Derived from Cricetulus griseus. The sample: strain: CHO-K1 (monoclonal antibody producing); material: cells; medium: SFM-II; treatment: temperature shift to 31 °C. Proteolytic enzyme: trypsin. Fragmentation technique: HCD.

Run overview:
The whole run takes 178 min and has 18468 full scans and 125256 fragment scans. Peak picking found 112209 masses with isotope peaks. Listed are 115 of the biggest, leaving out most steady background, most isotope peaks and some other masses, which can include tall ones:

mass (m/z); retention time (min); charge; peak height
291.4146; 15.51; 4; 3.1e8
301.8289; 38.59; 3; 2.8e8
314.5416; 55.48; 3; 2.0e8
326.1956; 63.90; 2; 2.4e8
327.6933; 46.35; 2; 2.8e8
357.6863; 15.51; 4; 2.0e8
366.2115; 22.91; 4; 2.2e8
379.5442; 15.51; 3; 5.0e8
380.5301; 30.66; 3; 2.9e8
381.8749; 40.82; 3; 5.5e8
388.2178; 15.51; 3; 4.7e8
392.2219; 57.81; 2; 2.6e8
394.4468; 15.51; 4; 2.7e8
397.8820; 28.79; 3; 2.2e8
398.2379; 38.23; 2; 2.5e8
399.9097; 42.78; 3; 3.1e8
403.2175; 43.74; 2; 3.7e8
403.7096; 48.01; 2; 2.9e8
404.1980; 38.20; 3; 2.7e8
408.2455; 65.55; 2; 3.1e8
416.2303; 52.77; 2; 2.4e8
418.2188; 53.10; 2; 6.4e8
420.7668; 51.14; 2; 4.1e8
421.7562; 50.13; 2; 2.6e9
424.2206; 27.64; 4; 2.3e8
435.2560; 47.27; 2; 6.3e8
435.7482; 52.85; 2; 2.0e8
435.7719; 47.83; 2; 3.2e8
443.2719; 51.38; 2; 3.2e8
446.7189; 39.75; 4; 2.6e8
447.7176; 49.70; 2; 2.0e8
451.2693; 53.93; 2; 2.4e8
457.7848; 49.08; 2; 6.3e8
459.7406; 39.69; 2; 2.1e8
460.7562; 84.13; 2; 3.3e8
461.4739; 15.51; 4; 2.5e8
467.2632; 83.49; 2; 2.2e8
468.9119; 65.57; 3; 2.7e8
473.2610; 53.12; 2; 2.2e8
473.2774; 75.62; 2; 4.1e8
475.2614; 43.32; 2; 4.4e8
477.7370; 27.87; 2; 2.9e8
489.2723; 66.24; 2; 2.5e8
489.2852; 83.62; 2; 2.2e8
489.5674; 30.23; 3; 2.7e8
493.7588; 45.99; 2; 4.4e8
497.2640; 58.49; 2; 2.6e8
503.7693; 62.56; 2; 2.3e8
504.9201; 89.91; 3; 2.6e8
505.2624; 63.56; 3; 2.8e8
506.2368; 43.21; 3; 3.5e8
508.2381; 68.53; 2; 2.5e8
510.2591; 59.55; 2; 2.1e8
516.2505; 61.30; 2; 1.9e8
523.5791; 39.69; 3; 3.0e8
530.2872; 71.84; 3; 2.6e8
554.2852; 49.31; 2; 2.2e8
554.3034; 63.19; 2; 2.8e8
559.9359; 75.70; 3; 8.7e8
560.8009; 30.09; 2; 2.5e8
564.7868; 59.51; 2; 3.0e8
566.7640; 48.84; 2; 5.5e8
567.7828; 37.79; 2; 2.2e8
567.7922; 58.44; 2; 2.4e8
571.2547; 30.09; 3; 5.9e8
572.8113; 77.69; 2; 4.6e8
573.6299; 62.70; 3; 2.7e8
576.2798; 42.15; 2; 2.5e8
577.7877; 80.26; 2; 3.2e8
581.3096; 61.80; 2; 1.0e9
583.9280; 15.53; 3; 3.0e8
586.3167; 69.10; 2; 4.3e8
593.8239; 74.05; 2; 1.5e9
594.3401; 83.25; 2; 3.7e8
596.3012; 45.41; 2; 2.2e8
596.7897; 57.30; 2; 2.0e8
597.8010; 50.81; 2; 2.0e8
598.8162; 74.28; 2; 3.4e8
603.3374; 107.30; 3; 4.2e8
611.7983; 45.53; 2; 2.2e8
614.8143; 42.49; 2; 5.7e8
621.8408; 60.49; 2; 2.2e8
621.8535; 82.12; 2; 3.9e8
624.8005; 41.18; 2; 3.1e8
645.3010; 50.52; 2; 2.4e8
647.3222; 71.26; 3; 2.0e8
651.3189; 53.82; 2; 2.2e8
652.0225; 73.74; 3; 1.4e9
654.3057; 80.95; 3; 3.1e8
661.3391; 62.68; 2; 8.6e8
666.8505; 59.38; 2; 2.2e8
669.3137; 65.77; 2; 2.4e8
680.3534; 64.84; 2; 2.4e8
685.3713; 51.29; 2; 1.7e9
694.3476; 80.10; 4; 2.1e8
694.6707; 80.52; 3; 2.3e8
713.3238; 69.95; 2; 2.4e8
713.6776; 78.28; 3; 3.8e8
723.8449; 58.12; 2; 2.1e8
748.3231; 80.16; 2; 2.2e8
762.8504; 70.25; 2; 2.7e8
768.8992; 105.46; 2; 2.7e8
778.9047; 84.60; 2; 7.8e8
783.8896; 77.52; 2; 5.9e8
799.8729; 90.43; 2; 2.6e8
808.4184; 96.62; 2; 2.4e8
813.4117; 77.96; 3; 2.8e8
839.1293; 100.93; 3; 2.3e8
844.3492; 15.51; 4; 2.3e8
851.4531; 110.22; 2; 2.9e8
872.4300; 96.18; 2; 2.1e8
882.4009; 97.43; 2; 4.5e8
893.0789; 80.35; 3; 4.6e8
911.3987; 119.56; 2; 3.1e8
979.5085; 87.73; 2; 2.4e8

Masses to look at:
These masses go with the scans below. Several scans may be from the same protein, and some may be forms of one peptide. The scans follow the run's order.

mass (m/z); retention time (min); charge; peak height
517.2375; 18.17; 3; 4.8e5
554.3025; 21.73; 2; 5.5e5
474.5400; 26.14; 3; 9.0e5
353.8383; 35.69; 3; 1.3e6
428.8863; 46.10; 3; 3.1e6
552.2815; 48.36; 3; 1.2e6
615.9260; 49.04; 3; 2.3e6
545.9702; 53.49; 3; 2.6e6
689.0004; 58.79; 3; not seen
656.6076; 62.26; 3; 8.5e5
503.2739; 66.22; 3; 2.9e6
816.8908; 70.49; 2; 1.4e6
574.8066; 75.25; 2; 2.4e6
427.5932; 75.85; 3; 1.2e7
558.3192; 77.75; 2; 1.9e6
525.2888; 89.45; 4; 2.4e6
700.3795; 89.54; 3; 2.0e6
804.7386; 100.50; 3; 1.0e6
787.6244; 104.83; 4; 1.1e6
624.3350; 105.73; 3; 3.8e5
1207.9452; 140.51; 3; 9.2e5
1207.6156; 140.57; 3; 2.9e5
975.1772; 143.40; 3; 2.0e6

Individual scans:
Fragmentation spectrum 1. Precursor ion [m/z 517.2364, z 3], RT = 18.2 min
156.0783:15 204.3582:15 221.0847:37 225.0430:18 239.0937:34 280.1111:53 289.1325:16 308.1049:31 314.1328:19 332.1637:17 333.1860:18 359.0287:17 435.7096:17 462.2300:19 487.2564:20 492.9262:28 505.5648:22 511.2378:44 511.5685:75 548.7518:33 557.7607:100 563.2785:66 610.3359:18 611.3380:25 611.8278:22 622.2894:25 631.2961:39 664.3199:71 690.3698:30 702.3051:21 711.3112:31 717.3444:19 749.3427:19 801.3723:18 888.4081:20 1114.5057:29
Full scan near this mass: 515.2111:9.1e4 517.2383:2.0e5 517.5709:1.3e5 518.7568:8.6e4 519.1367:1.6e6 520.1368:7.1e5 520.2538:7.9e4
Interpretation: KC[Carbamidomethyl]FPESHTTEASR - confident
Source protein: Bleomycin hydrolase (A0A8C2LWQ4)
What each peak is:
y3 333.1860
y4 462.2300
y5 563.2785
y6 664.3199
y7 801.3723
y8 888.4081
y10 1114.5057
y10(2+) 557.7607
y11(2+) 631.2961
y12(2+) 711.3112
b2 289.1325
b6 749.3427
y8-H2O(2+) 435.7096
y10-H2O(2+) 548.7518
y11-H2O(2+) 622.2894
y12-H2O(2+) 702.3051
parent-H2O(3+) 511.2378
parent-NH3(3+) 511.5685
int(C[Carbamidomethyl]F-CO) 280.1111
int(C[Carbamidomethyl]F) 308.1049
int(PES) 314.1328

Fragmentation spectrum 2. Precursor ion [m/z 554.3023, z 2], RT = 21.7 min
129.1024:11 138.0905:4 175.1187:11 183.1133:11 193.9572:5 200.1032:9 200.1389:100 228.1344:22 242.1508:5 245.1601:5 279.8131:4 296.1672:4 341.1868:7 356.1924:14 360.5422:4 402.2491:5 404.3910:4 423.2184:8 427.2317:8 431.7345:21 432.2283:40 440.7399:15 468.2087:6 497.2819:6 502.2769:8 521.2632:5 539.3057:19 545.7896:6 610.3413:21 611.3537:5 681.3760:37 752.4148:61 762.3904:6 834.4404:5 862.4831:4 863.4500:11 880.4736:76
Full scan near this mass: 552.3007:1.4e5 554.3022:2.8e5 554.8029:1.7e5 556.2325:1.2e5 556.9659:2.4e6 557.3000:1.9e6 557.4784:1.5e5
Interpretation: NIQAAAHQVR - confident
Source protein: U3 small nucleolar RNA-associated protein 14-like A (I79_004966, G3H3X5)
What each peak is:
y1 175.1187
y3 402.2491
y4 539.3057
y5 610.3413
y6 681.3760
y7 752.4148
y8 880.4736
y8(2+) 440.7399
y9(2+) 497.2819
b2 228.1344
b3 356.1924
b4 427.2317
y8-NH3 863.4500
y8-NH3(2+) 432.2283
a2 200.1389
parent-NH3(2+) 545.7896
int(QA) 200.1032
int(IQ) 242.1508

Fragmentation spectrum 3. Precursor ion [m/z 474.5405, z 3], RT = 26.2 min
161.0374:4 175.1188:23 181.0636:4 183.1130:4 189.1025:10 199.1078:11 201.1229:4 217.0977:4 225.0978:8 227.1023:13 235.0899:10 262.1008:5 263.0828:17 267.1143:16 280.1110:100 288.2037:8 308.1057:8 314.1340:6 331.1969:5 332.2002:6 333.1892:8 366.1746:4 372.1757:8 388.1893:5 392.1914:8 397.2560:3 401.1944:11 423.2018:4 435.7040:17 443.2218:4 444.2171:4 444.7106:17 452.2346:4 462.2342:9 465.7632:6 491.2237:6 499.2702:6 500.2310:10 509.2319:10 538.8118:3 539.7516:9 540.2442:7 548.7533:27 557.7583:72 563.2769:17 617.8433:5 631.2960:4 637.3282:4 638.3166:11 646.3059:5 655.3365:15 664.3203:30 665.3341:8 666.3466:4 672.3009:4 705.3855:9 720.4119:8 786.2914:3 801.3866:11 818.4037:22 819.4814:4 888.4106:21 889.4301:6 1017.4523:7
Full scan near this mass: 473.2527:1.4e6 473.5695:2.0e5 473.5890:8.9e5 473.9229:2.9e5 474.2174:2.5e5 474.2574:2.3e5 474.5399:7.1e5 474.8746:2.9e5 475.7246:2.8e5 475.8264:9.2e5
Relative to scan 1, this peptide measures about 128.09 Da lighter. The peaks in common include scan 1's y3, y4, y5, y6, y7, y8, y10(2+) and y11(2+).
Interpretation: C[Carbamidomethyl]FPESHTTEASR - confident
Source protein: Bleomycin hydrolase (A0A8C2LWQ4)
What each peak is:
y1 175.1188
y3 333.1892
y4 462.2342
y5 563.2769
y6 664.3203
y7 801.3866
y7(2+) 401.1944
y8 888.4106
y8(2+) 444.7106
y9 1017.4523
y9(2+) 509.2319
y10(2+) 557.7583
y10(3+) 372.1757
y11(2+) 631.2960
b2 308.1057
y4-H2O 444.2171
y6-H2O 646.3059
y7-H2O(2+) 392.1914
y8-H2O(2+) 435.7040
y9-H2O(2+) 500.2310
y10-H2O(2+) 548.7533
a2 280.1110
int(PE-CO) 199.1078
int(SH) 225.0978
int(PE) 227.1023
int(PES) 314.1340

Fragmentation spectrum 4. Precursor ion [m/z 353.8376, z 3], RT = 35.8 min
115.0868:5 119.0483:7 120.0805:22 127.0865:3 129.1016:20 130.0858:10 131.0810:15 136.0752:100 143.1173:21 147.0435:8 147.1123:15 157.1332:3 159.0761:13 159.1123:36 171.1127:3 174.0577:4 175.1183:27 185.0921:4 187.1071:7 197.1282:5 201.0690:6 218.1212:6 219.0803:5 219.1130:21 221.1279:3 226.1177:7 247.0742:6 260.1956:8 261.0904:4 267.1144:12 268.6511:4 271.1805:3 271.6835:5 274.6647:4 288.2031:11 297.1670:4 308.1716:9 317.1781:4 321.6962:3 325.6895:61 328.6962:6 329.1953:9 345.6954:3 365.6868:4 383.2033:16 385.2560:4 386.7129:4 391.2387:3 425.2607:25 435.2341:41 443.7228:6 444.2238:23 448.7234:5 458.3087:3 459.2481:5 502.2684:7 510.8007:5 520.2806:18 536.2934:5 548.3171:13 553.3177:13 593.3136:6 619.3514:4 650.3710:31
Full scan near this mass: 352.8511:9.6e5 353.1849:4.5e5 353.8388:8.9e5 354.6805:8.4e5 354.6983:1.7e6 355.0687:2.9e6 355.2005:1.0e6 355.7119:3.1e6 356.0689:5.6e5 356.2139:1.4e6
Interpretation: YMDPQHIR - confident
Source protein: Malonyl-CoA-acyl carrier protein transacylase, mitochondrial (I79_015852, G3HXT8)
What each peak is:
y1 175.1183
y2 288.2031
y3 425.2607
y4 553.3177
y5 650.3710
y5(2+) 325.6895
y6(2+) 383.2033
y7(2+) 448.7234
y4-NH3 536.2934
y4-NH3(2+) 268.6511
y5-NH3(2+) 317.1781
a2 267.1144
int(MD-CO) 219.0803
int(PQ) 226.1177
int(MD) 247.0742
immonium Y 136.0752

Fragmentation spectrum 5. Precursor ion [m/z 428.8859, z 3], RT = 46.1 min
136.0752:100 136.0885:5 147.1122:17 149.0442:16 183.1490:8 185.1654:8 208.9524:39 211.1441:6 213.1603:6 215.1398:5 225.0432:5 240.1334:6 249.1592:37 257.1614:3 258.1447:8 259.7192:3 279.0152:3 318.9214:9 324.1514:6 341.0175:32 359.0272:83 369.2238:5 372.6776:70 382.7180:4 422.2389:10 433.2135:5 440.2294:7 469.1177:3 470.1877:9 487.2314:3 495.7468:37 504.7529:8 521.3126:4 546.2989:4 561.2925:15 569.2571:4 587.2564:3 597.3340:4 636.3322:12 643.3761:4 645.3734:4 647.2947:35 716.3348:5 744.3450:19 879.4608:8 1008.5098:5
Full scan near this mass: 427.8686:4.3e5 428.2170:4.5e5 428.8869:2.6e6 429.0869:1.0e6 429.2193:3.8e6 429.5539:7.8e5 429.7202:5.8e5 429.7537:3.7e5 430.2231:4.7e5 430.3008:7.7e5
Interpretation: YIEDKDVFQK - confident
Source protein: Cullin-1 (Cul1, G3GXG0)
What each peak is:
y1 147.1122
y3 422.2389
y4 521.3126
y5 636.3322
y6(2+) 382.7180
y7 879.4608
y7(2+) 440.2294
y8 1008.5098
y8(2+) 504.7529
y9(2+) 561.2925
y2-H2O 257.1614
y2-NH3 258.1447
y8-H2O(2+) 495.7468
a2 249.1592
immonium Y 136.0752

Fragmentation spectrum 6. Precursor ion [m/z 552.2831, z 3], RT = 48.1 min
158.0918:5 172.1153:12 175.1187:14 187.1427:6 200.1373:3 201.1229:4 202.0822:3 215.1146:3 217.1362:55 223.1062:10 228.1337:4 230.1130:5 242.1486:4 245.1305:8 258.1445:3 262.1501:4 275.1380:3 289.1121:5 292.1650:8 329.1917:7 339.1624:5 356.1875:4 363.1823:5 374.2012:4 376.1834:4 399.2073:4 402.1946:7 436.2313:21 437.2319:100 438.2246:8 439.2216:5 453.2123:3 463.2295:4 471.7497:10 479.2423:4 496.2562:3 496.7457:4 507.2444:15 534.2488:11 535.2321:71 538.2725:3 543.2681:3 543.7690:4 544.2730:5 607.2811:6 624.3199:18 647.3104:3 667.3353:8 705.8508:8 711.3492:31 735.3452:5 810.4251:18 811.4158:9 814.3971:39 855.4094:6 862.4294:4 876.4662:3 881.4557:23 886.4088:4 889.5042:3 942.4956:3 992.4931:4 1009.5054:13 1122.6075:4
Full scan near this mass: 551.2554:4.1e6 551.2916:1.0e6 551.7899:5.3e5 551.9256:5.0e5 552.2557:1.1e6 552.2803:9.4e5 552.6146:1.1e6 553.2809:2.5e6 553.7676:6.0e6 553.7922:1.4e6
Interpretation: MLSSNLQAVSPQHSR - confident
Source protein: Mitochondrial antiviral-signaling protein (Mavs, G3H421)
What each peak is:
y1 175.1187
y2 262.1501
y3 399.2073
y5 624.3199
y6 711.3492
y7 810.4251
y8 881.4557
y9 1009.5054
y10 1122.6075
y13(2+) 705.8508
b2 245.1305
y1-NH3 158.0918
y9-NH3 992.4931
y9-H2O(2+) 496.2562
y9-NH3(2+) 496.7457
a2 217.1362
int(AVS) 258.1445
int(SSN) 289.1121
int(LSSN) 402.1946

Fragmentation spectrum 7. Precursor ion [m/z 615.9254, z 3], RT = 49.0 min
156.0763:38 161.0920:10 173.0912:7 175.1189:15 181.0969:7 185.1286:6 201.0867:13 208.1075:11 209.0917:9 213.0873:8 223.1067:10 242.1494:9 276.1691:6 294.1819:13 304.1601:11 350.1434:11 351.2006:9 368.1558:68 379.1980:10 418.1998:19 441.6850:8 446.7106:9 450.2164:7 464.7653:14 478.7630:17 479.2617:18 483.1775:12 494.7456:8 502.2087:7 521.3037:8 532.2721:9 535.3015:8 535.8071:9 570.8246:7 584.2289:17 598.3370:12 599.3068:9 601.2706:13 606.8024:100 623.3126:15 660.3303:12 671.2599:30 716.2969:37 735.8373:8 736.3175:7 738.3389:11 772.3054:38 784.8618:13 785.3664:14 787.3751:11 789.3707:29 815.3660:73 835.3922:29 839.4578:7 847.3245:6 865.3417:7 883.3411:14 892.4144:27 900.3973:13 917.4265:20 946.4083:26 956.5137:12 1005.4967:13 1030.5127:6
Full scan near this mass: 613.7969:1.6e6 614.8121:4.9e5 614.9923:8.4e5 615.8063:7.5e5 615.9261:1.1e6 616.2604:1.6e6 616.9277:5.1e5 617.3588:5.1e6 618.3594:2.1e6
Interpretation: SYNHVDVMQTSTDPDH - confident
Source protein: Malonyl-CoA-acyl carrier protein transacylase, mitochondrial (I79_015852, G3HXT8)
What each peak is:
y1 156.0763
y3 368.1558
y4 483.1775
y5 584.2289
y6 671.2599
y7 772.3054
b5 601.2706
b6 716.2969
b7 815.3660
b8 946.4083
y3-H2O 350.1434
y8-NH3 883.3411
y8-H2O(2+) 441.6850
a2 223.1067
a7 787.3751
Looks chimeric with: QPLGPDGSQGFK, charge 2, m/z 615.81; its peaks: y2 294.1819, y3 351.2006, y4 479.2617, y6 623.3126, y7 738.3389, y8 835.3922, y9 892.4144, y10 1005.4967

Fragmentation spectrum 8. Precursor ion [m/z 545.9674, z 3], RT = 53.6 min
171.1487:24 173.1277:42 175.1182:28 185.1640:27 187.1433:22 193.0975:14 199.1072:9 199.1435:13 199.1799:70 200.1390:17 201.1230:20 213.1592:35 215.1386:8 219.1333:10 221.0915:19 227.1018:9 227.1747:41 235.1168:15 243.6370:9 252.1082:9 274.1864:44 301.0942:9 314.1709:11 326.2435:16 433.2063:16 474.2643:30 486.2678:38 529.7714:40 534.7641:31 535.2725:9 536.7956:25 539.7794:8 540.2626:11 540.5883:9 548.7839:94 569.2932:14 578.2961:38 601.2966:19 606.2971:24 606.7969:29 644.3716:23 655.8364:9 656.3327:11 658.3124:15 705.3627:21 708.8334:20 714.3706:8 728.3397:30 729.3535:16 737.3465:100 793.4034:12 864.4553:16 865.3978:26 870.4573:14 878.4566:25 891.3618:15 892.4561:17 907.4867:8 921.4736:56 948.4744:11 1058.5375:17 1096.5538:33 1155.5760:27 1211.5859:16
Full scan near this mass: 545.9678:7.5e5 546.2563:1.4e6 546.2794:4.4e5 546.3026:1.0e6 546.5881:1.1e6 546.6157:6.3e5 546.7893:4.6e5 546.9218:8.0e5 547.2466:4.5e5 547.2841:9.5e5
Interpretation: LLVVDPETDEHLKK - fairly confident
Source protein: Na(+)/H(+) exchange regulatory cofactor NHE-RF (Slc9a3r1, G3GTH2)
What each peak is:
y7 870.4573
y9 1096.5538
y9(2+) 548.7839
y10 1211.5859
y10(2+) 606.2971
y11(2+) 655.8364
y12(2+) 705.3627
b2 227.1747
b3 326.2435
y9-H2O(2+) 539.7794
y9-NH3(2+) 540.2626
a2 199.1799
int(VVD) 314.1709
y10(2+) 13C 606.7969
y11(2+) 13C 656.3327

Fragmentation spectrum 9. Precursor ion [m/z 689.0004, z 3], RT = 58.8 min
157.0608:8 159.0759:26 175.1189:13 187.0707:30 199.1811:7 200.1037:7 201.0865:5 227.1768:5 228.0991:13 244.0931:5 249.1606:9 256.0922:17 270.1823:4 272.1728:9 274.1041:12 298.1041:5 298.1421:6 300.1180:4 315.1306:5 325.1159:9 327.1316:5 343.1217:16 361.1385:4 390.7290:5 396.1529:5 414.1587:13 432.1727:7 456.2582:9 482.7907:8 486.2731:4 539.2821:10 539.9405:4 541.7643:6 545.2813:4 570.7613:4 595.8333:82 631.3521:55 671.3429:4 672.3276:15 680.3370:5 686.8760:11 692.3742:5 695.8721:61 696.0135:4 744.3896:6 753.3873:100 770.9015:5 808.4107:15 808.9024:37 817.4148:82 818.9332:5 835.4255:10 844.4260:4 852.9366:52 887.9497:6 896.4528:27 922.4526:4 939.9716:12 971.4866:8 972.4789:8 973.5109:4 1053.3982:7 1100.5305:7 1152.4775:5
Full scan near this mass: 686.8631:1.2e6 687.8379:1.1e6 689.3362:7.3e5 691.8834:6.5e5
Interpretation: DASSAQDEAPEALAPRPPSR - confident
Source protein: Malonyl-CoA-acyl carrier protein transacylase, mitochondrial (I79_015852, G3HXT8)
What each peak is:
y1 175.1189
y4 456.2582
y7(2+) 390.7290
y9(2+) 482.7907
y11(2+) 595.8333
y12(2+) 631.3521
y13(2+) 695.8721
y14(2+) 753.3873
y15(2+) 817.4148
y16(2+) 852.9366
y17(2+) 896.4528
y18(2+) 939.9716
b2 187.0707
b3 274.1041
b4 361.1385
b5 432.1727
y6-NH3 692.3742
y13-H2O(2+) 686.8760
y14-H2O(2+) 744.3896
y15-H2O(2+) 808.4107
y15-NH3(2+) 808.9024
y16-NH3(2+) 844.4260
y17-NH3(2+) 887.9497
b3-H2O 256.0922
b4-H2O 343.1217
b5-H2O 414.1587
a2 159.0759
int(AQ) 200.1037
int(EA) 201.0865
int(QD) 244.0931
int(EAP) 298.1421
int(AQD) 315.1306

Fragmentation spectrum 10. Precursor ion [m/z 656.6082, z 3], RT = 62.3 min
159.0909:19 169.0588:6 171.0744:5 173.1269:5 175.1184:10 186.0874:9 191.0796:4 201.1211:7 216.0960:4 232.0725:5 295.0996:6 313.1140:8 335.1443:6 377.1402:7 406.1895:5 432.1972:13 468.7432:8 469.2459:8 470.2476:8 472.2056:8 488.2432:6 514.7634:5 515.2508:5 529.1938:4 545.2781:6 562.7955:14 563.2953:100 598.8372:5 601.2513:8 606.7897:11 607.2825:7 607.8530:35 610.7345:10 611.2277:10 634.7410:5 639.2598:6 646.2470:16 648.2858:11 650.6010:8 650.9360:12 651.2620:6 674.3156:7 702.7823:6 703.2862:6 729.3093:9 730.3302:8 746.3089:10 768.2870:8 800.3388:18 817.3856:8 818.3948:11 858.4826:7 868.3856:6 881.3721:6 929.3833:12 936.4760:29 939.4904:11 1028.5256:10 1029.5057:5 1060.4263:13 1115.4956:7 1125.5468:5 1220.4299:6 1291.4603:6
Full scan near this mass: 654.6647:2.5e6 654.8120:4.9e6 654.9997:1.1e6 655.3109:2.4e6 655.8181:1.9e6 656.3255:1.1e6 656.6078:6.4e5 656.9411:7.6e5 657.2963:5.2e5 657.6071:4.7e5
Interpretation: QSNFSLAC[Carbamidomethyl]MEAQEHC[Carbamidomethyl]R - confident
Source protein: Malonyl-CoA-acyl carrier protein transacylase, mitochondrial (I79_015852, G3HXT8)
What each peak is:
y1 175.1184
y2 335.1443
y3 472.2056
y4 601.2513
y5 729.3093
y6 800.3388
y7 929.3833
y8 1060.4263
y9 1220.4299
y9(2+) 610.7345
y10(2+) 646.2470
y11(2+) 702.7823
y12(2+) 746.3089
b2 216.0960
b3-NH3 313.1140
parent-H2O(3+) 650.6010
parent-NH3(3+) 650.9360
y11(2+) 13C 703.2862

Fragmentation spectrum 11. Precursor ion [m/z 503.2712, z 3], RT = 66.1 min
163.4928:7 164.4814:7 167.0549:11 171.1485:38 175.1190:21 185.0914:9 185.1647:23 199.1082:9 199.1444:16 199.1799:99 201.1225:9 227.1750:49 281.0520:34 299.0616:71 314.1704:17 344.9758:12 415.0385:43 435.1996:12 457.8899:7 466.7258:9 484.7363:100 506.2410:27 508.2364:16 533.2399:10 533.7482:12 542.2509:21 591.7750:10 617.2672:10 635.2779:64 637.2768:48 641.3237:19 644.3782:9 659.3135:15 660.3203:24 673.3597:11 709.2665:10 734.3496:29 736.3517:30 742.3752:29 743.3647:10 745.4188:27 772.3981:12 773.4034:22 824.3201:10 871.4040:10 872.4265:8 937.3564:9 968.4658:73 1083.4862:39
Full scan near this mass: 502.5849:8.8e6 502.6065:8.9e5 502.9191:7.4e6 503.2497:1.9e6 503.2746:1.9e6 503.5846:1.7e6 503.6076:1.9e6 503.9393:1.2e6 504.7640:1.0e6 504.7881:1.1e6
Against scan 8, the neutral mass is about 128.09 Da lighter. Shared peaks include scan 8's b2. Shifted by that mass, divided by the ion's charge: scan 8's y7 to 742.3752 (y6 here), y9 to 968.4658 (y8 here), y9(2+) to 484.7363 (y8(2+) here), y10 to 1083.4862 (y9 here), y10(2+) to 542.2509 (y9(2+) here).
Interpretation: LLVVDPETDEHLK - confident
Source protein: Na(+)/H(+) exchange regulatory cofactor NHE-RF (Slc9a3r1, G3GTH2)
What each peak is:
y5 641.3237
y6 742.3752
y7 871.4040
y8 968.4658
y8(2+) 484.7363
y9 1083.4862
y9(2+) 542.2509
b2 227.1750
y9-H2O(2+) 533.2399
a2 199.1799
int(VVD) 314.1704
Looks chimeric with: VKEGMNIVEAMER, charge 3, m/z 502.58; its peaks: y1 175.1190, y3 435.1996, y4 506.2410, y5 635.2779, b6 659.3135, y6 734.3496, b7 772.3981

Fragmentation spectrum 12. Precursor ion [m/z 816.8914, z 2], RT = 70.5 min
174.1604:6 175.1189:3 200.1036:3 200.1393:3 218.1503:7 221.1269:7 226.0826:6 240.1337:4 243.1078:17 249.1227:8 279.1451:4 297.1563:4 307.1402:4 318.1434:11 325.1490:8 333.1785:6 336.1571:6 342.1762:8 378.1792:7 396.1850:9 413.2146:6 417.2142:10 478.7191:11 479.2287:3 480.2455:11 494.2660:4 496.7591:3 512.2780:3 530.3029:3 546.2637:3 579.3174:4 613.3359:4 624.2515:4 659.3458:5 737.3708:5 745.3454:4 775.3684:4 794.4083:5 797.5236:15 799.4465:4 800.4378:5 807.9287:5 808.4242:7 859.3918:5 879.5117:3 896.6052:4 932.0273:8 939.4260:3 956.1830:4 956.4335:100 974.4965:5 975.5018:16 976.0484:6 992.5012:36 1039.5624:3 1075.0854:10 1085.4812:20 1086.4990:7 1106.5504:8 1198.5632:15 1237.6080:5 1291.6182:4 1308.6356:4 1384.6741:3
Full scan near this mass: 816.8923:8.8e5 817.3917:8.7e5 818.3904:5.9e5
Interpretation: TFSVLEPGGPGGC[Carbamidomethyl]AQR - confident
Source protein: N-acetylglucosamine-1-phosphodiester alpha-N-acetylglucosaminidase (Nagpa, A0A8C2QPA0)
What each peak is:
y1 175.1189
y7 745.3454
y9 859.3918
y10 956.4335
y10(2+) 478.7191
y11 1085.4812
y12 1198.5632
y14 1384.6741
b2 249.1227
b3 336.1571
y10-NH3 939.4260
b3-H2O 318.1434
b4-H2O 417.2142
b5-H2O 530.3029
b6-H2O 659.3458
a2 221.1269
int(AQ) 200.1036

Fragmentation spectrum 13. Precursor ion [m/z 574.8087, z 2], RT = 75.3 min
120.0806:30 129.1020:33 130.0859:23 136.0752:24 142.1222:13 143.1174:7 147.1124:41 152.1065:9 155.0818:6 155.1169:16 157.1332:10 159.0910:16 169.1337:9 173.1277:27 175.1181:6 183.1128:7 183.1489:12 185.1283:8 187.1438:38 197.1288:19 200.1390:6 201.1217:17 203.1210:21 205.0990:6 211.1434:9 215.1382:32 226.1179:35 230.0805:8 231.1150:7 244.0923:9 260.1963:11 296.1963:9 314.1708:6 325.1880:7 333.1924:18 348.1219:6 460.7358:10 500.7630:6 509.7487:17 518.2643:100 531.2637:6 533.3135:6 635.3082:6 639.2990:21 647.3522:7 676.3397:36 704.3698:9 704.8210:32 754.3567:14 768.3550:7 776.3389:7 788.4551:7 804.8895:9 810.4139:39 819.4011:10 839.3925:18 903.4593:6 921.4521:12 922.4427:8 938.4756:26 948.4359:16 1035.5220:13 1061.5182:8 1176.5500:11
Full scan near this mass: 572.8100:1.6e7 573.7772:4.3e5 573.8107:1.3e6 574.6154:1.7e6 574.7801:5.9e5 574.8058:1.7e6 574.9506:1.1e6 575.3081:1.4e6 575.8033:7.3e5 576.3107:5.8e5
Interpretation: LPQYNSWIK - confident
Source protein: Sphingolipid delta(4)-desaturase DES1 (Degs1, A0A3L7HKN4)
What each peak is:
y1 147.1124
y2 260.1963
y4 533.3135
y5 647.3522
y6 810.4139
y7 938.4756
y8 1035.5220
y8(2+) 518.2643
b2 211.1434
y1-H2O 129.1020
y1-NH3 130.0859
y7-NH3 921.4521
y7-H2O(2+) 460.7358
y8-NH3(2+) 509.7487
a2 183.1489
int(PQYNSW) 776.3389
immonium Y 136.0752
immonium W 159.0910
Looks chimeric with: LTVMTDLEDKNEWK, charge 3, m/z 574.61; its peaks: b2 215.1382, y2 333.1924, y5 704.3698, y6 819.4011, y7 948.4359, y8 1061.5182, y9 1176.5500

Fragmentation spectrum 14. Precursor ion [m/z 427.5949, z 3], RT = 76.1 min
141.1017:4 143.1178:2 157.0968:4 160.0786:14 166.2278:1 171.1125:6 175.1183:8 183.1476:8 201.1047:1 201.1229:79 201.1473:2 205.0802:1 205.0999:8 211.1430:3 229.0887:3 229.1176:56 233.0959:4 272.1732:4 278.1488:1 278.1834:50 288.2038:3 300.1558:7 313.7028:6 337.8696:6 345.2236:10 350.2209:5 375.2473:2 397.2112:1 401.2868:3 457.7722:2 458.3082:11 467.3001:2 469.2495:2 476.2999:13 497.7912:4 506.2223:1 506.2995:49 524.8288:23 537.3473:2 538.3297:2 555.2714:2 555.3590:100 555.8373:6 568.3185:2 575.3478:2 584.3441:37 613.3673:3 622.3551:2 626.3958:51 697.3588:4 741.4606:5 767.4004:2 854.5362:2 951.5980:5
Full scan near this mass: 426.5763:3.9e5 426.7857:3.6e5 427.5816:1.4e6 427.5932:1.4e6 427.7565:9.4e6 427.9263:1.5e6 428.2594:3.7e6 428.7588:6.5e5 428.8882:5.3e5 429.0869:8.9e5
Interpretation: LGVPIREDLLR - confident
Source protein: Na(+)/H(+) exchange regulatory cofactor NHE-RF (Slc9a3r1, G3GTH2)
What each peak is:
y1 175.1183
y2 288.2038
y3 401.2868
y3(2+) 201.1473
y7(2+) 457.7722
y8(2+) 506.2995
y8(3+) 337.8696
y9(2+) 555.8373
y10(2+) 584.3441
b2 171.1125
y8-NH3(2+) 497.7912
y10-H2O(2+) 575.3478
a2 143.1178
Looks chimeric with: DLAPLGIR, charge 2, m/z 427.76; its peaks: b2 229.1176, b3 300.1558, y3 345.2236, y4 458.3082, y5 555.3590, y6 626.3958

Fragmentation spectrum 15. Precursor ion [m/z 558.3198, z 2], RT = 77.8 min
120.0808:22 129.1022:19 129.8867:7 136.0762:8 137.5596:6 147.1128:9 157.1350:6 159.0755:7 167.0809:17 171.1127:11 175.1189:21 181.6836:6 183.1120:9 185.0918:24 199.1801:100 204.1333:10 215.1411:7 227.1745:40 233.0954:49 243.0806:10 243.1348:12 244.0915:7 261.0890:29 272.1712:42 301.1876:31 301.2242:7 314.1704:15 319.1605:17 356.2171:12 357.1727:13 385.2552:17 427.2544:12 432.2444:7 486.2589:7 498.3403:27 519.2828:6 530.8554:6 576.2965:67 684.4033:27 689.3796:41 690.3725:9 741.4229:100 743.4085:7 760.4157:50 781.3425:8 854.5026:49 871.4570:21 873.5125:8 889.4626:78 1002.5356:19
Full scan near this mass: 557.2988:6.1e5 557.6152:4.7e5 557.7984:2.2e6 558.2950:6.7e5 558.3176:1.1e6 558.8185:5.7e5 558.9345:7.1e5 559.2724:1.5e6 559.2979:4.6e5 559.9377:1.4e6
Interpretation: LLEAIGSLDGK - confident
Source protein: U3 small nucleolar RNA-associated protein 14-like A (I79_004966, G3H3X5)
What each peak is:
y1 147.1128
y2 204.1333
y3 319.1605
y4 432.2444
y5 519.2828
y6 576.2965
y7 689.3796
y8 760.4157
y9 889.4626
y10 1002.5356
b2 227.1745
b3 356.2171
b4 427.2544
y1-H2O 129.1022
y9-H2O 871.4570
a2 199.1801
int(IG) 171.1127
int(LE) 243.1348
int(LEA) 314.1704
Looks chimeric with: EMLGGEIIPR, charge 2, m/z 557.80; its peaks: y1 175.1189, b2 261.0890, y2 272.1712, y3 385.2552, y4 498.3403, y6 684.4033, y7 741.4229, y8 854.5026

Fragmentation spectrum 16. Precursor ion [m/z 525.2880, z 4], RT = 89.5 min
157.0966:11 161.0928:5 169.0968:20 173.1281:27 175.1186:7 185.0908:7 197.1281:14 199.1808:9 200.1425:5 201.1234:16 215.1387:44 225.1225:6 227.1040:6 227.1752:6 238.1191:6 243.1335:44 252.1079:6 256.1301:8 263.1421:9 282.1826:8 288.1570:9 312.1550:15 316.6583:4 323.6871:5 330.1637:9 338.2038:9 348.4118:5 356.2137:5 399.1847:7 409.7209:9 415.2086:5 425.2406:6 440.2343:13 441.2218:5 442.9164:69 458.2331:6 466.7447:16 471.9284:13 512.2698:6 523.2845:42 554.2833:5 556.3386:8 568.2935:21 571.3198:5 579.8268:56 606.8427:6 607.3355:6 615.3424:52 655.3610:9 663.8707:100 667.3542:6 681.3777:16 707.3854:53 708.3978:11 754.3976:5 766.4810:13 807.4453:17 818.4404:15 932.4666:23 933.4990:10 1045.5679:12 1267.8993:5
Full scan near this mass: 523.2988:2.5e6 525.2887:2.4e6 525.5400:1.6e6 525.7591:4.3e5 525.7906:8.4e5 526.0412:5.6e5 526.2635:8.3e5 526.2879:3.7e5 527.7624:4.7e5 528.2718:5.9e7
Interpretation: ELLESISPALLNHLQGHAR - confident
Source protein: Pumilio homolog 3 (Pum3, A0A9J7GRI4)
What each peak is:
y1 175.1186
y4 440.2343
y5 568.2935
y6 681.3777
y7 818.4404
y7(2+) 409.7209
y8(2+) 466.7447
y9 1045.5679
y9(2+) 523.2845
y10(2+) 579.8268
y11(2+) 615.3424
y12(2+) 663.8707
y12(3+) 442.9164
y13(2+) 707.3854
y13(3+) 471.9284
y15(2+) 807.4453
b2 243.1335
b3 356.2137
y8-NH3(2+) 458.2331
y10-NH3(2+) 571.3198
y12-NH3(2+) 655.3610
b2-H2O 225.1225
b3-H2O 338.2038
b5-H2O 554.2833
b7-H2O 754.3976
a2 215.1387
int(SP-CO) 157.0966
int(PA) 169.0968
int(SI-CO) 173.1281
int(SP) 185.0908
int(LL-CO) 199.1808
int(SI) 201.1234
int(LL) 227.1752
int(SPA-H2O) 238.1191
int(NH) 252.1079
int(SPA) 256.1301
int(PAL) 282.1826
int(SIS) 288.1570
int(LES-H2O) 312.1550
int(LES) 330.1637

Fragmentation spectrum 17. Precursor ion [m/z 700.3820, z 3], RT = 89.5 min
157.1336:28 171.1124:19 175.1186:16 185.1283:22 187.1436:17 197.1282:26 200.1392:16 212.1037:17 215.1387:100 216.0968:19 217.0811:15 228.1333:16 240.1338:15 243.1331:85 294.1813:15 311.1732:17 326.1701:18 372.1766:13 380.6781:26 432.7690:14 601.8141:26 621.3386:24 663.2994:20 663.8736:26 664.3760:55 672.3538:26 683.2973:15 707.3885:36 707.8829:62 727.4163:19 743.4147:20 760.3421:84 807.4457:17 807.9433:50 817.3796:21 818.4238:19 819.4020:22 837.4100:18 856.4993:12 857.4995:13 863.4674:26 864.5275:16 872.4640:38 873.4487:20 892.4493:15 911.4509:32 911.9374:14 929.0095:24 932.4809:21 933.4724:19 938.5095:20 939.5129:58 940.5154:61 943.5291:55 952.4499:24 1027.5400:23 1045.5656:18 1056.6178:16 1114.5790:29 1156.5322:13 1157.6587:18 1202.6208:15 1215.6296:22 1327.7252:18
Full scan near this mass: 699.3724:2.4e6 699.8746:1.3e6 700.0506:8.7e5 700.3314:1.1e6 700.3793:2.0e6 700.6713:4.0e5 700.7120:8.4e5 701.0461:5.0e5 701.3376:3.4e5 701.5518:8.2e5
Interpretation: ELLESISPALLN[Deamidated]HLQGHAR - doubtful / ELLESISPALLNHLQ[Deamidated]GHAR - doubtful
Source protein: Pumilio homolog 3 (Pum3, A0A9J7GRI4), if the peptide is right
What each peak is for the leading candidate:
y1 175.1186
y7 818.4238
y8 933.4724
y12 1327.7252
y12(2+) 664.3760
y13(2+) 707.8829
y15(2+) 807.9433
y16(2+) 872.4640
y17(2+) 929.0095
b2 243.1331
b9 940.5154
y16-H2O(2+) 863.4674
a2 215.1387

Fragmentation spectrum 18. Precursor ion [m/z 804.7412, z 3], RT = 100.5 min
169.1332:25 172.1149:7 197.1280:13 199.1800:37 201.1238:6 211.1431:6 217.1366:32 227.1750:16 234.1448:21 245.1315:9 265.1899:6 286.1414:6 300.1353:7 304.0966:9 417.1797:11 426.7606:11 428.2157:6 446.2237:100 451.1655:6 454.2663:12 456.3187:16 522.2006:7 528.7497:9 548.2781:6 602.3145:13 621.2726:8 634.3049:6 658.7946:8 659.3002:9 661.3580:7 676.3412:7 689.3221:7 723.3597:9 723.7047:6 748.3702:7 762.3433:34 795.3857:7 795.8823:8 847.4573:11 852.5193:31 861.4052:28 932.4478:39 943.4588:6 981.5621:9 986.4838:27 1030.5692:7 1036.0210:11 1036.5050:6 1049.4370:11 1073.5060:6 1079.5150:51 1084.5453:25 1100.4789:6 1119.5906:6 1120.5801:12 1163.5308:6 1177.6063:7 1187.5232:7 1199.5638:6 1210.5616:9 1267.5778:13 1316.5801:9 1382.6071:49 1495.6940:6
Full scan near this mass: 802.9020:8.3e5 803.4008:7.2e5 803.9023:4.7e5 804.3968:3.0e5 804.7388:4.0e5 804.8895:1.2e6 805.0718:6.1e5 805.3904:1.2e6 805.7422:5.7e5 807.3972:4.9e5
Interpretation: MLPVSGGFHTC[Carbamidomethyl]LMEPAVEPLVK - fairly confident
Source protein: Malonyl-CoA-acyl carrier protein transacylase, mitochondrial (I79_015852, G3HXT8)
What each peak is:
y4 456.3187
y8 852.5193
y8(2+) 426.7606
y9 981.5621
y18(2+) 986.4838
y19(2+) 1036.0210
y20(2+) 1084.5453
b2 245.1315
b11 1187.5232
a2 217.1366
Looks chimeric with: ILDGMFAVC[Carbamidomethyl]GVPDSK, charge 2, m/z 804.89; its peaks: b2 227.1750, y2 234.1448, y4 446.2237, y6 602.3145, b7 748.3702, y7 762.3433, y9 932.4478, y10 1079.5150, y11 1210.5616, y12 1267.5778, y13 1382.6071, y14 1495.6940

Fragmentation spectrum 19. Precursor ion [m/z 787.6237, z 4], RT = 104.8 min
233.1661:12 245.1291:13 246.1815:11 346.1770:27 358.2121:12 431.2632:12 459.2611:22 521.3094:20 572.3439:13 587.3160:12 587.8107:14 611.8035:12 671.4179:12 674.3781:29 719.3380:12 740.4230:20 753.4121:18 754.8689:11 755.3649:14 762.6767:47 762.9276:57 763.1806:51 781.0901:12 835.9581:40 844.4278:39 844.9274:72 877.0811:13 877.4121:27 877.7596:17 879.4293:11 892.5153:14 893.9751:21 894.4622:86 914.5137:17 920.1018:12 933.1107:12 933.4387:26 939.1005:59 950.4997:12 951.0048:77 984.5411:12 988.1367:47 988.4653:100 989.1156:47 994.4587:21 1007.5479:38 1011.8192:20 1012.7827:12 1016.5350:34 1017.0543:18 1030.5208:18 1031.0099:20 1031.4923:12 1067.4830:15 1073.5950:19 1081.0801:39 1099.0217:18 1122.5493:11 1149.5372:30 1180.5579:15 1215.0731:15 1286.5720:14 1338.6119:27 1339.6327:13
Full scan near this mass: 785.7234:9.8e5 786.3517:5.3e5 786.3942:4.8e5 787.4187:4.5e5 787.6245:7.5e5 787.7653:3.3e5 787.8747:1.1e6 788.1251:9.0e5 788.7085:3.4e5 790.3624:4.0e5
Interpretation: LAFGESLMTHAMTFTAVSEKDDQDGAFVK via the M+1 peak - confident
Source protein: Bleomycin hydrolase (A0A8C2LWQ4)
What each peak is:
y2 246.1815
y5 521.3094
y8 879.4293
y9 994.4587
y10 1122.5493
y12 1338.6119
y13(2+) 719.3380
y14(2+) 754.8689
y20(2+) 1099.0217
y21(2+) 1149.5372
y22(2+) 1215.0731
y24(3+) 877.0811
y25(3+) 920.1018
y26(3+) 939.1005
y27(3+) 988.1367
y28(3+) 1011.8192
y14(2+) 13C 755.3649
y24(3+) 13C 877.4121
y27(3+) 13C 988.4653

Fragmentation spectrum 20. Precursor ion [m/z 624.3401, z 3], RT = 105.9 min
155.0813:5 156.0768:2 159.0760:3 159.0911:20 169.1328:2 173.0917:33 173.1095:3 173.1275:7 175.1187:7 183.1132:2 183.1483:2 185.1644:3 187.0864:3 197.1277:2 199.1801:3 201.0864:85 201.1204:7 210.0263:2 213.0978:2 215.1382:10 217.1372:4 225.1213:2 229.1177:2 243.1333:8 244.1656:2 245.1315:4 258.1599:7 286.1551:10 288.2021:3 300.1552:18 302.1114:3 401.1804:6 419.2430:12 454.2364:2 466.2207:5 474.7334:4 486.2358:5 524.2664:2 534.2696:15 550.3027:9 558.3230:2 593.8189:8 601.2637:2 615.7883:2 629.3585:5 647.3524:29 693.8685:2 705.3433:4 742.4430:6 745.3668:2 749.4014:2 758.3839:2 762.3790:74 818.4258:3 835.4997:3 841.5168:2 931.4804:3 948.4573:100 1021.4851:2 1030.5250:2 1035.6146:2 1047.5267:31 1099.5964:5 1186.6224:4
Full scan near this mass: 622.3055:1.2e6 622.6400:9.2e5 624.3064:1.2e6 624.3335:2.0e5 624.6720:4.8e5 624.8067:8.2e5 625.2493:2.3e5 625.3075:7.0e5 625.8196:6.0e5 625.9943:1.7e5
Against scan 16, this peptide measures about 227.12 Da lighter. Shared peaks include that scan's b2. Moved by the same mass, divided by the ion's charge: that scan's y9 to 818.4258 (y7 here), y12(2+) to 550.3027 (y10(2+) here), y13(2+) to 593.8189 (y11(2+) here).
Interpretation: ELLESISPALLNHLQGH - fairly confident
Source protein: Pumilio homolog 3 (Pum3, A0A9J7GRI4)
What each peak is:
y1 156.0768
y2 213.0978
y4 454.2364
y6 705.3433
y7 818.4258
y10 1099.5964
y10(2+) 550.3027
y11 1186.6224
y11(2+) 593.8189
b2 243.1333
b2-H2O 225.1213
a2 215.1382

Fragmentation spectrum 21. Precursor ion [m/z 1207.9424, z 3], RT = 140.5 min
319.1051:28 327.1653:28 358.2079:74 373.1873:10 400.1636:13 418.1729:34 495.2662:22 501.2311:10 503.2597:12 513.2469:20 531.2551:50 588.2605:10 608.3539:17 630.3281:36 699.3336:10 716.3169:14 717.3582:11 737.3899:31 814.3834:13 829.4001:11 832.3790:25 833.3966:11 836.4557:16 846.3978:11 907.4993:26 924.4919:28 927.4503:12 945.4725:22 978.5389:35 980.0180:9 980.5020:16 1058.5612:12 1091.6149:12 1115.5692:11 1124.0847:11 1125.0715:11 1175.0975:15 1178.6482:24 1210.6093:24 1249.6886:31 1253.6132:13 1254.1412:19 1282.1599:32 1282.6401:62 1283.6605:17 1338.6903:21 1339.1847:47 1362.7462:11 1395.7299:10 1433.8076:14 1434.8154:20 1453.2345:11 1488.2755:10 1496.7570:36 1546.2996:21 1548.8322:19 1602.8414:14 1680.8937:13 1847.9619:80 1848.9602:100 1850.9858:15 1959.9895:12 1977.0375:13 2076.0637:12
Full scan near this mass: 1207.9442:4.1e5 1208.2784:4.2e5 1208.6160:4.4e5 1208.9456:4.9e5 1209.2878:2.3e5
Interpretation: SAC[Carbamidomethyl]VLVSDILGSATGDVQ[Deamidated]PAMDAIASLAAVELHPGGK - fairly confident
Source protein: Pumilio homolog 3 (Pum3, A0A9J7GRI4)
What each peak is:
y4 358.2079
y5 495.2662
y6 608.3539
y7 737.3899
y8 836.4557
y9 907.4993
y10 978.5389
y11 1091.6149
y12 1178.6482
y13 1249.6886
y15 1433.8076
y16 1548.8322
y19 1847.9619
y19(2+) 924.4919
y20 1977.0375
y21 2076.0637
y24(2+) 1175.0975
y25(2+) 1210.6093
y26(2+) 1254.1412
y27(2+) 1282.6401
y28(2+) 1339.1847
y29(2+) 1395.7299
y30(2+) 1453.2345
y31(2+) 1496.7570
y32(2+) 1546.2996
y33(2+) 1602.8414
b3 319.1051
b4 418.1729
b5 531.2551
b6 630.3281
b7 717.3582
b8 832.3790
b9 945.4725
b10 1058.5612
b11 1115.5692
y20-NH3 1959.9895
y20-H2O(2+) 980.0180
y20-NH3(2+) 980.5020
b4-H2O 400.1636
b5-H2O 513.2469
b8-H2O 814.3834
b9-H2O 927.4503
int(C[Carbamidomethyl]VL) 373.1873
y15 13C 1434.8154
y19 13C 1848.9602

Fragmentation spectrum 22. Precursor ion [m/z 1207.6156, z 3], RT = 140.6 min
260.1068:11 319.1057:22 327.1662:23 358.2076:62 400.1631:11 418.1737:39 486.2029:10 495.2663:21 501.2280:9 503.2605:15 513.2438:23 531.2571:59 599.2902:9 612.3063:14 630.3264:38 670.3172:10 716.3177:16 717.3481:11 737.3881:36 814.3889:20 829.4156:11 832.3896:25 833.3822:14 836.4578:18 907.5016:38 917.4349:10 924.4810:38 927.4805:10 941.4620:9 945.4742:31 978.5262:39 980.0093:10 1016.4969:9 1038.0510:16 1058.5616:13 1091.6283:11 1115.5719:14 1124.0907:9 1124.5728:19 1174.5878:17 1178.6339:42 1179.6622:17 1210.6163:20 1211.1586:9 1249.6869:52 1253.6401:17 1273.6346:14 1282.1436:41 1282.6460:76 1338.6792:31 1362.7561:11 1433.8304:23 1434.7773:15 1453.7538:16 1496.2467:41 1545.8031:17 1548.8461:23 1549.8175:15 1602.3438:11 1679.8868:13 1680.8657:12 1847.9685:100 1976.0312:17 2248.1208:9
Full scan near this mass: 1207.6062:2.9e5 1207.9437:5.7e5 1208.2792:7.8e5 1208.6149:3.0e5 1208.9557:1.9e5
Compared with scan 21, the neutral mass is about 0.98 Da lighter. The peaks in common include that scan's y10, y11, y12, y13, y15, y16, y19 and y19(2+). Shifted by that mass, divided by the ion's charge: scan 21's y20 to 1976.0312, y24(2+) to 1174.5878, y26(2+) to 1253.6401, y27(2+) to 1282.1436, y28(2+) to 1338.6792.
Interpretation: SAC[Carbamidomethyl]VLVSDILGSATGDVQPAMDAIASLAAVELHPGGK - confident
Source protein: Pumilio homolog 3 (Pum3, A0A9J7GRI4)
What each peak is:
y4 358.2076
y5 495.2663
y7 737.3881
y8 836.4578
y9 907.5016
y10 978.5262
y11 1091.6283
y12 1178.6339
y13 1249.6869
y14 1362.7561
y15 1433.8304
y16 1548.8461
y17 1679.8868
y19 1847.9685
y19(2+) 924.4810
y20 1976.0312
y21(2+) 1038.0510
y23(2+) 1124.0907
y24(2+) 1174.5878
y26(2+) 1253.6401
y27(2+) 1282.1436
y28(2+) 1338.6792
y31(2+) 1496.2467
y32(2+) 1545.8031
y33(2+) 1602.3438
b3 319.1057
b4 418.1737
b5 531.2571
b6 630.3264
b7 717.3481
b8 832.3896
b9 945.4742
b10 1058.5616
b11 1115.5719
b13 1273.6346
b34(2+) 1680.8657
y20-NH3(2+) 980.0093
b4-H2O 400.1631
b5-H2O 513.2438
b6-H2O 612.3063
b8-H2O 814.3889
a5 503.2605
int(C[Carbamidomethyl]V) 260.1068
int(PAMDA) 486.2029
y27(2+) 13C 1282.6460

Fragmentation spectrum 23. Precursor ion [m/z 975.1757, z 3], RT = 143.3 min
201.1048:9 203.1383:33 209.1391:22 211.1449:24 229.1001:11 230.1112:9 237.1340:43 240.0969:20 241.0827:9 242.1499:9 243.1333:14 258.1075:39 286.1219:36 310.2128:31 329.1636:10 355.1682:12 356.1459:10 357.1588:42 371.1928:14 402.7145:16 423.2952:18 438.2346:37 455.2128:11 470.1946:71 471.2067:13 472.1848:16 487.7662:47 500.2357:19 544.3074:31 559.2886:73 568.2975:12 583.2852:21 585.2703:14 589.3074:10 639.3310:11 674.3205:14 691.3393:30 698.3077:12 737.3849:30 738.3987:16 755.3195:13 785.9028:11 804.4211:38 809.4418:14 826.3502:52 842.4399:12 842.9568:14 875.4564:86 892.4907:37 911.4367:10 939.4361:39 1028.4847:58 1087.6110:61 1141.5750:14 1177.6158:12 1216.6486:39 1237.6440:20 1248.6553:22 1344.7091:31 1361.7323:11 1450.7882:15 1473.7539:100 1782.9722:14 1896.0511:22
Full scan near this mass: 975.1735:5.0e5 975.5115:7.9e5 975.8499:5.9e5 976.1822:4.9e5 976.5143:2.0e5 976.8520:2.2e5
Interpretation: HVPEEVLAVLEQEPIVLPAWDPMGALA - confident
Source protein: Bleomycin hydrolase (A0A8C2LWQ4)
What each peak is:
y2 203.1383
y6 559.2886
y7 674.3205
y10 1028.4847
y11 1141.5750
y14 1450.7882
b2 237.1340
b6 691.3393
b7 804.4211
b7(2+) 402.7145
b8 875.4564
b8(2+) 438.2346
b9(2+) 487.7662
b10 1087.6110
b10(2+) 544.3074
b11 1216.6486
b12 1344.7091
b13 1473.7539
b13(2+) 737.3849
b14(2+) 785.9028
b15(2+) 842.4399
b16 1782.9722
b17 1896.0511
a2 209.1391
int(PM-CO) 201.1048
int(PI) 211.1449
int(PM) 229.1001
int(EQ-CO) 230.1112
int(EQ-H2O) 240.0969
int(GAL) 242.1499
int(LE) 243.1333
int(EQ) 258.1075
int(PMG) 286.1219
int(PIV) 310.2128
int(PEE) 356.1459
int(PMGA) 357.1588
int(LEQ) 371.1928
int(PIVL) 423.2952
int(VPEE) 455.2128
int(LEQE) 500.2357
int(PEEVL) 568.2975
int(PEEVLA) 639.3310

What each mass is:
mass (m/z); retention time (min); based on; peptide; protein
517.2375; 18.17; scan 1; KC[Carbamidomethyl]FPESHTTEASR; Bleomycin hydrolase (A0A8C2LWQ4)
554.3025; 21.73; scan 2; NIQAAAHQVR; U3 small nucleolar RNA-associated protein 14-like A (G3H3X5)
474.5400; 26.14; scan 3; C[Carbamidomethyl]FPESHTTEASR; Bleomycin hydrolase (A0A8C2LWQ4)
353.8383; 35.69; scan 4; YMDPQHIR; Malonyl-CoA-acyl carrier protein transacylase, mitochondrial (G3HXT8)
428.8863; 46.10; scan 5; YIEDKDVFQK; Cul1
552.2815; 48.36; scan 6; MLSSNLQAVSPQHSR; Mavs
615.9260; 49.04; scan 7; SYNHVDVMQTSTDPDH; Malonyl-CoA-acyl carrier protein transacylase, mitochondrial (G3HXT8)
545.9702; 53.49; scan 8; LLVVDPETDEHLKK; Slc9a3r1
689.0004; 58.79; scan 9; DASSAQDEAPEALAPRPPSR; Malonyl-CoA-acyl carrier protein transacylase, mitochondrial (G3HXT8)
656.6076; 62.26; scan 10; QSNFSLAC[Carbamidomethyl]MEAQEHC[Carbamidomethyl]R; Malonyl-CoA-acyl carrier protein transacylase, mitochondrial (G3HXT8)
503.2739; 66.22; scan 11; LLVVDPETDEHLK; Slc9a3r1
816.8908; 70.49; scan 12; TFSVLEPGGPGGC[Carbamidomethyl]AQR; Nagpa
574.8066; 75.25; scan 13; LPQYNSWIK; Degs1
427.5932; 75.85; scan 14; LGVPIREDLLR; Slc9a3r1
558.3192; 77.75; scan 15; LLEAIGSLDGK; U3 small nucleolar RNA-associated protein 14-like A (G3H3X5)
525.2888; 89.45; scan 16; ELLESISPALLNHLQGHAR; Pum3
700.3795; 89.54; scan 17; ELLESISPALLN[Deamidated]HLQGHAR (only a guess); Pum3, if the peptide is right
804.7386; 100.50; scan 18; MLPVSGGFHTC[Carbamidomethyl]LMEPAVEPLVK; Malonyl-CoA-acyl carrier protein transacylase, mitochondrial (G3HXT8)
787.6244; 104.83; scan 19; LAFGESLMTHAMTFTAVSEKDDQDGAFVK via the M+1 peak; Bleomycin hydrolase (A0A8C2LWQ4)
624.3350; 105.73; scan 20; ELLESISPALLNHLQGH; Pum3
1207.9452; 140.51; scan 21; SAC[Carbamidomethyl]VLVSDILGSATGDVQ[Deamidated]PAMDAIASLAAVELHPGGK; Pum3
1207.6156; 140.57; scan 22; SAC[Carbamidomethyl]VLVSDILGSATGDVQPAMDAIASLAAVELHPGGK; Pum3
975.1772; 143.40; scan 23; HVPEEVLAVLEQEPIVLPAWDPMGALA; Bleomycin hydrolase (A0A8C2LWQ4)

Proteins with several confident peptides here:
- Scans 1, 3, 19 and 23: 4 peptides of Bleomycin hydrolase (A0A8C2LWQ4). These scans cover residues 163-175, 363-391 and 428-454 of its 458 residues.
- Scans 2 and 15: 2 peptides of U3 small nucleolar RNA-associated protein 14-like A (I79_004966, G3H3X5). These scans cover residues 48-58 and 672-681 of its 768 residues.
- Scans 4, 7, 9, 10 and 18: 5 peptides of Malonyl-CoA-acyl carrier protein transacylase, mitochondrial (I79_015852, G3HXT8). These scans cover residues 88-107, 247-262, 308-329, 352-359 and 414-429 of its 429 residues.
- Scans 8, 11 and 14: 3 peptides of Na(+)/H(+) exchange regulatory cofactor NHE-RF (Slc9a3r1, G3GTH2). These scans cover residues 88-112 of its 354 residues.
- Scans 16, 20, 21 and 22: 3 peptides of Pumilio homolog 3 (Pum3, A0A9J7GRI4). These scans cover residues 495-513 and 520-556 of its 662 residues. Scan 17 may belong here too.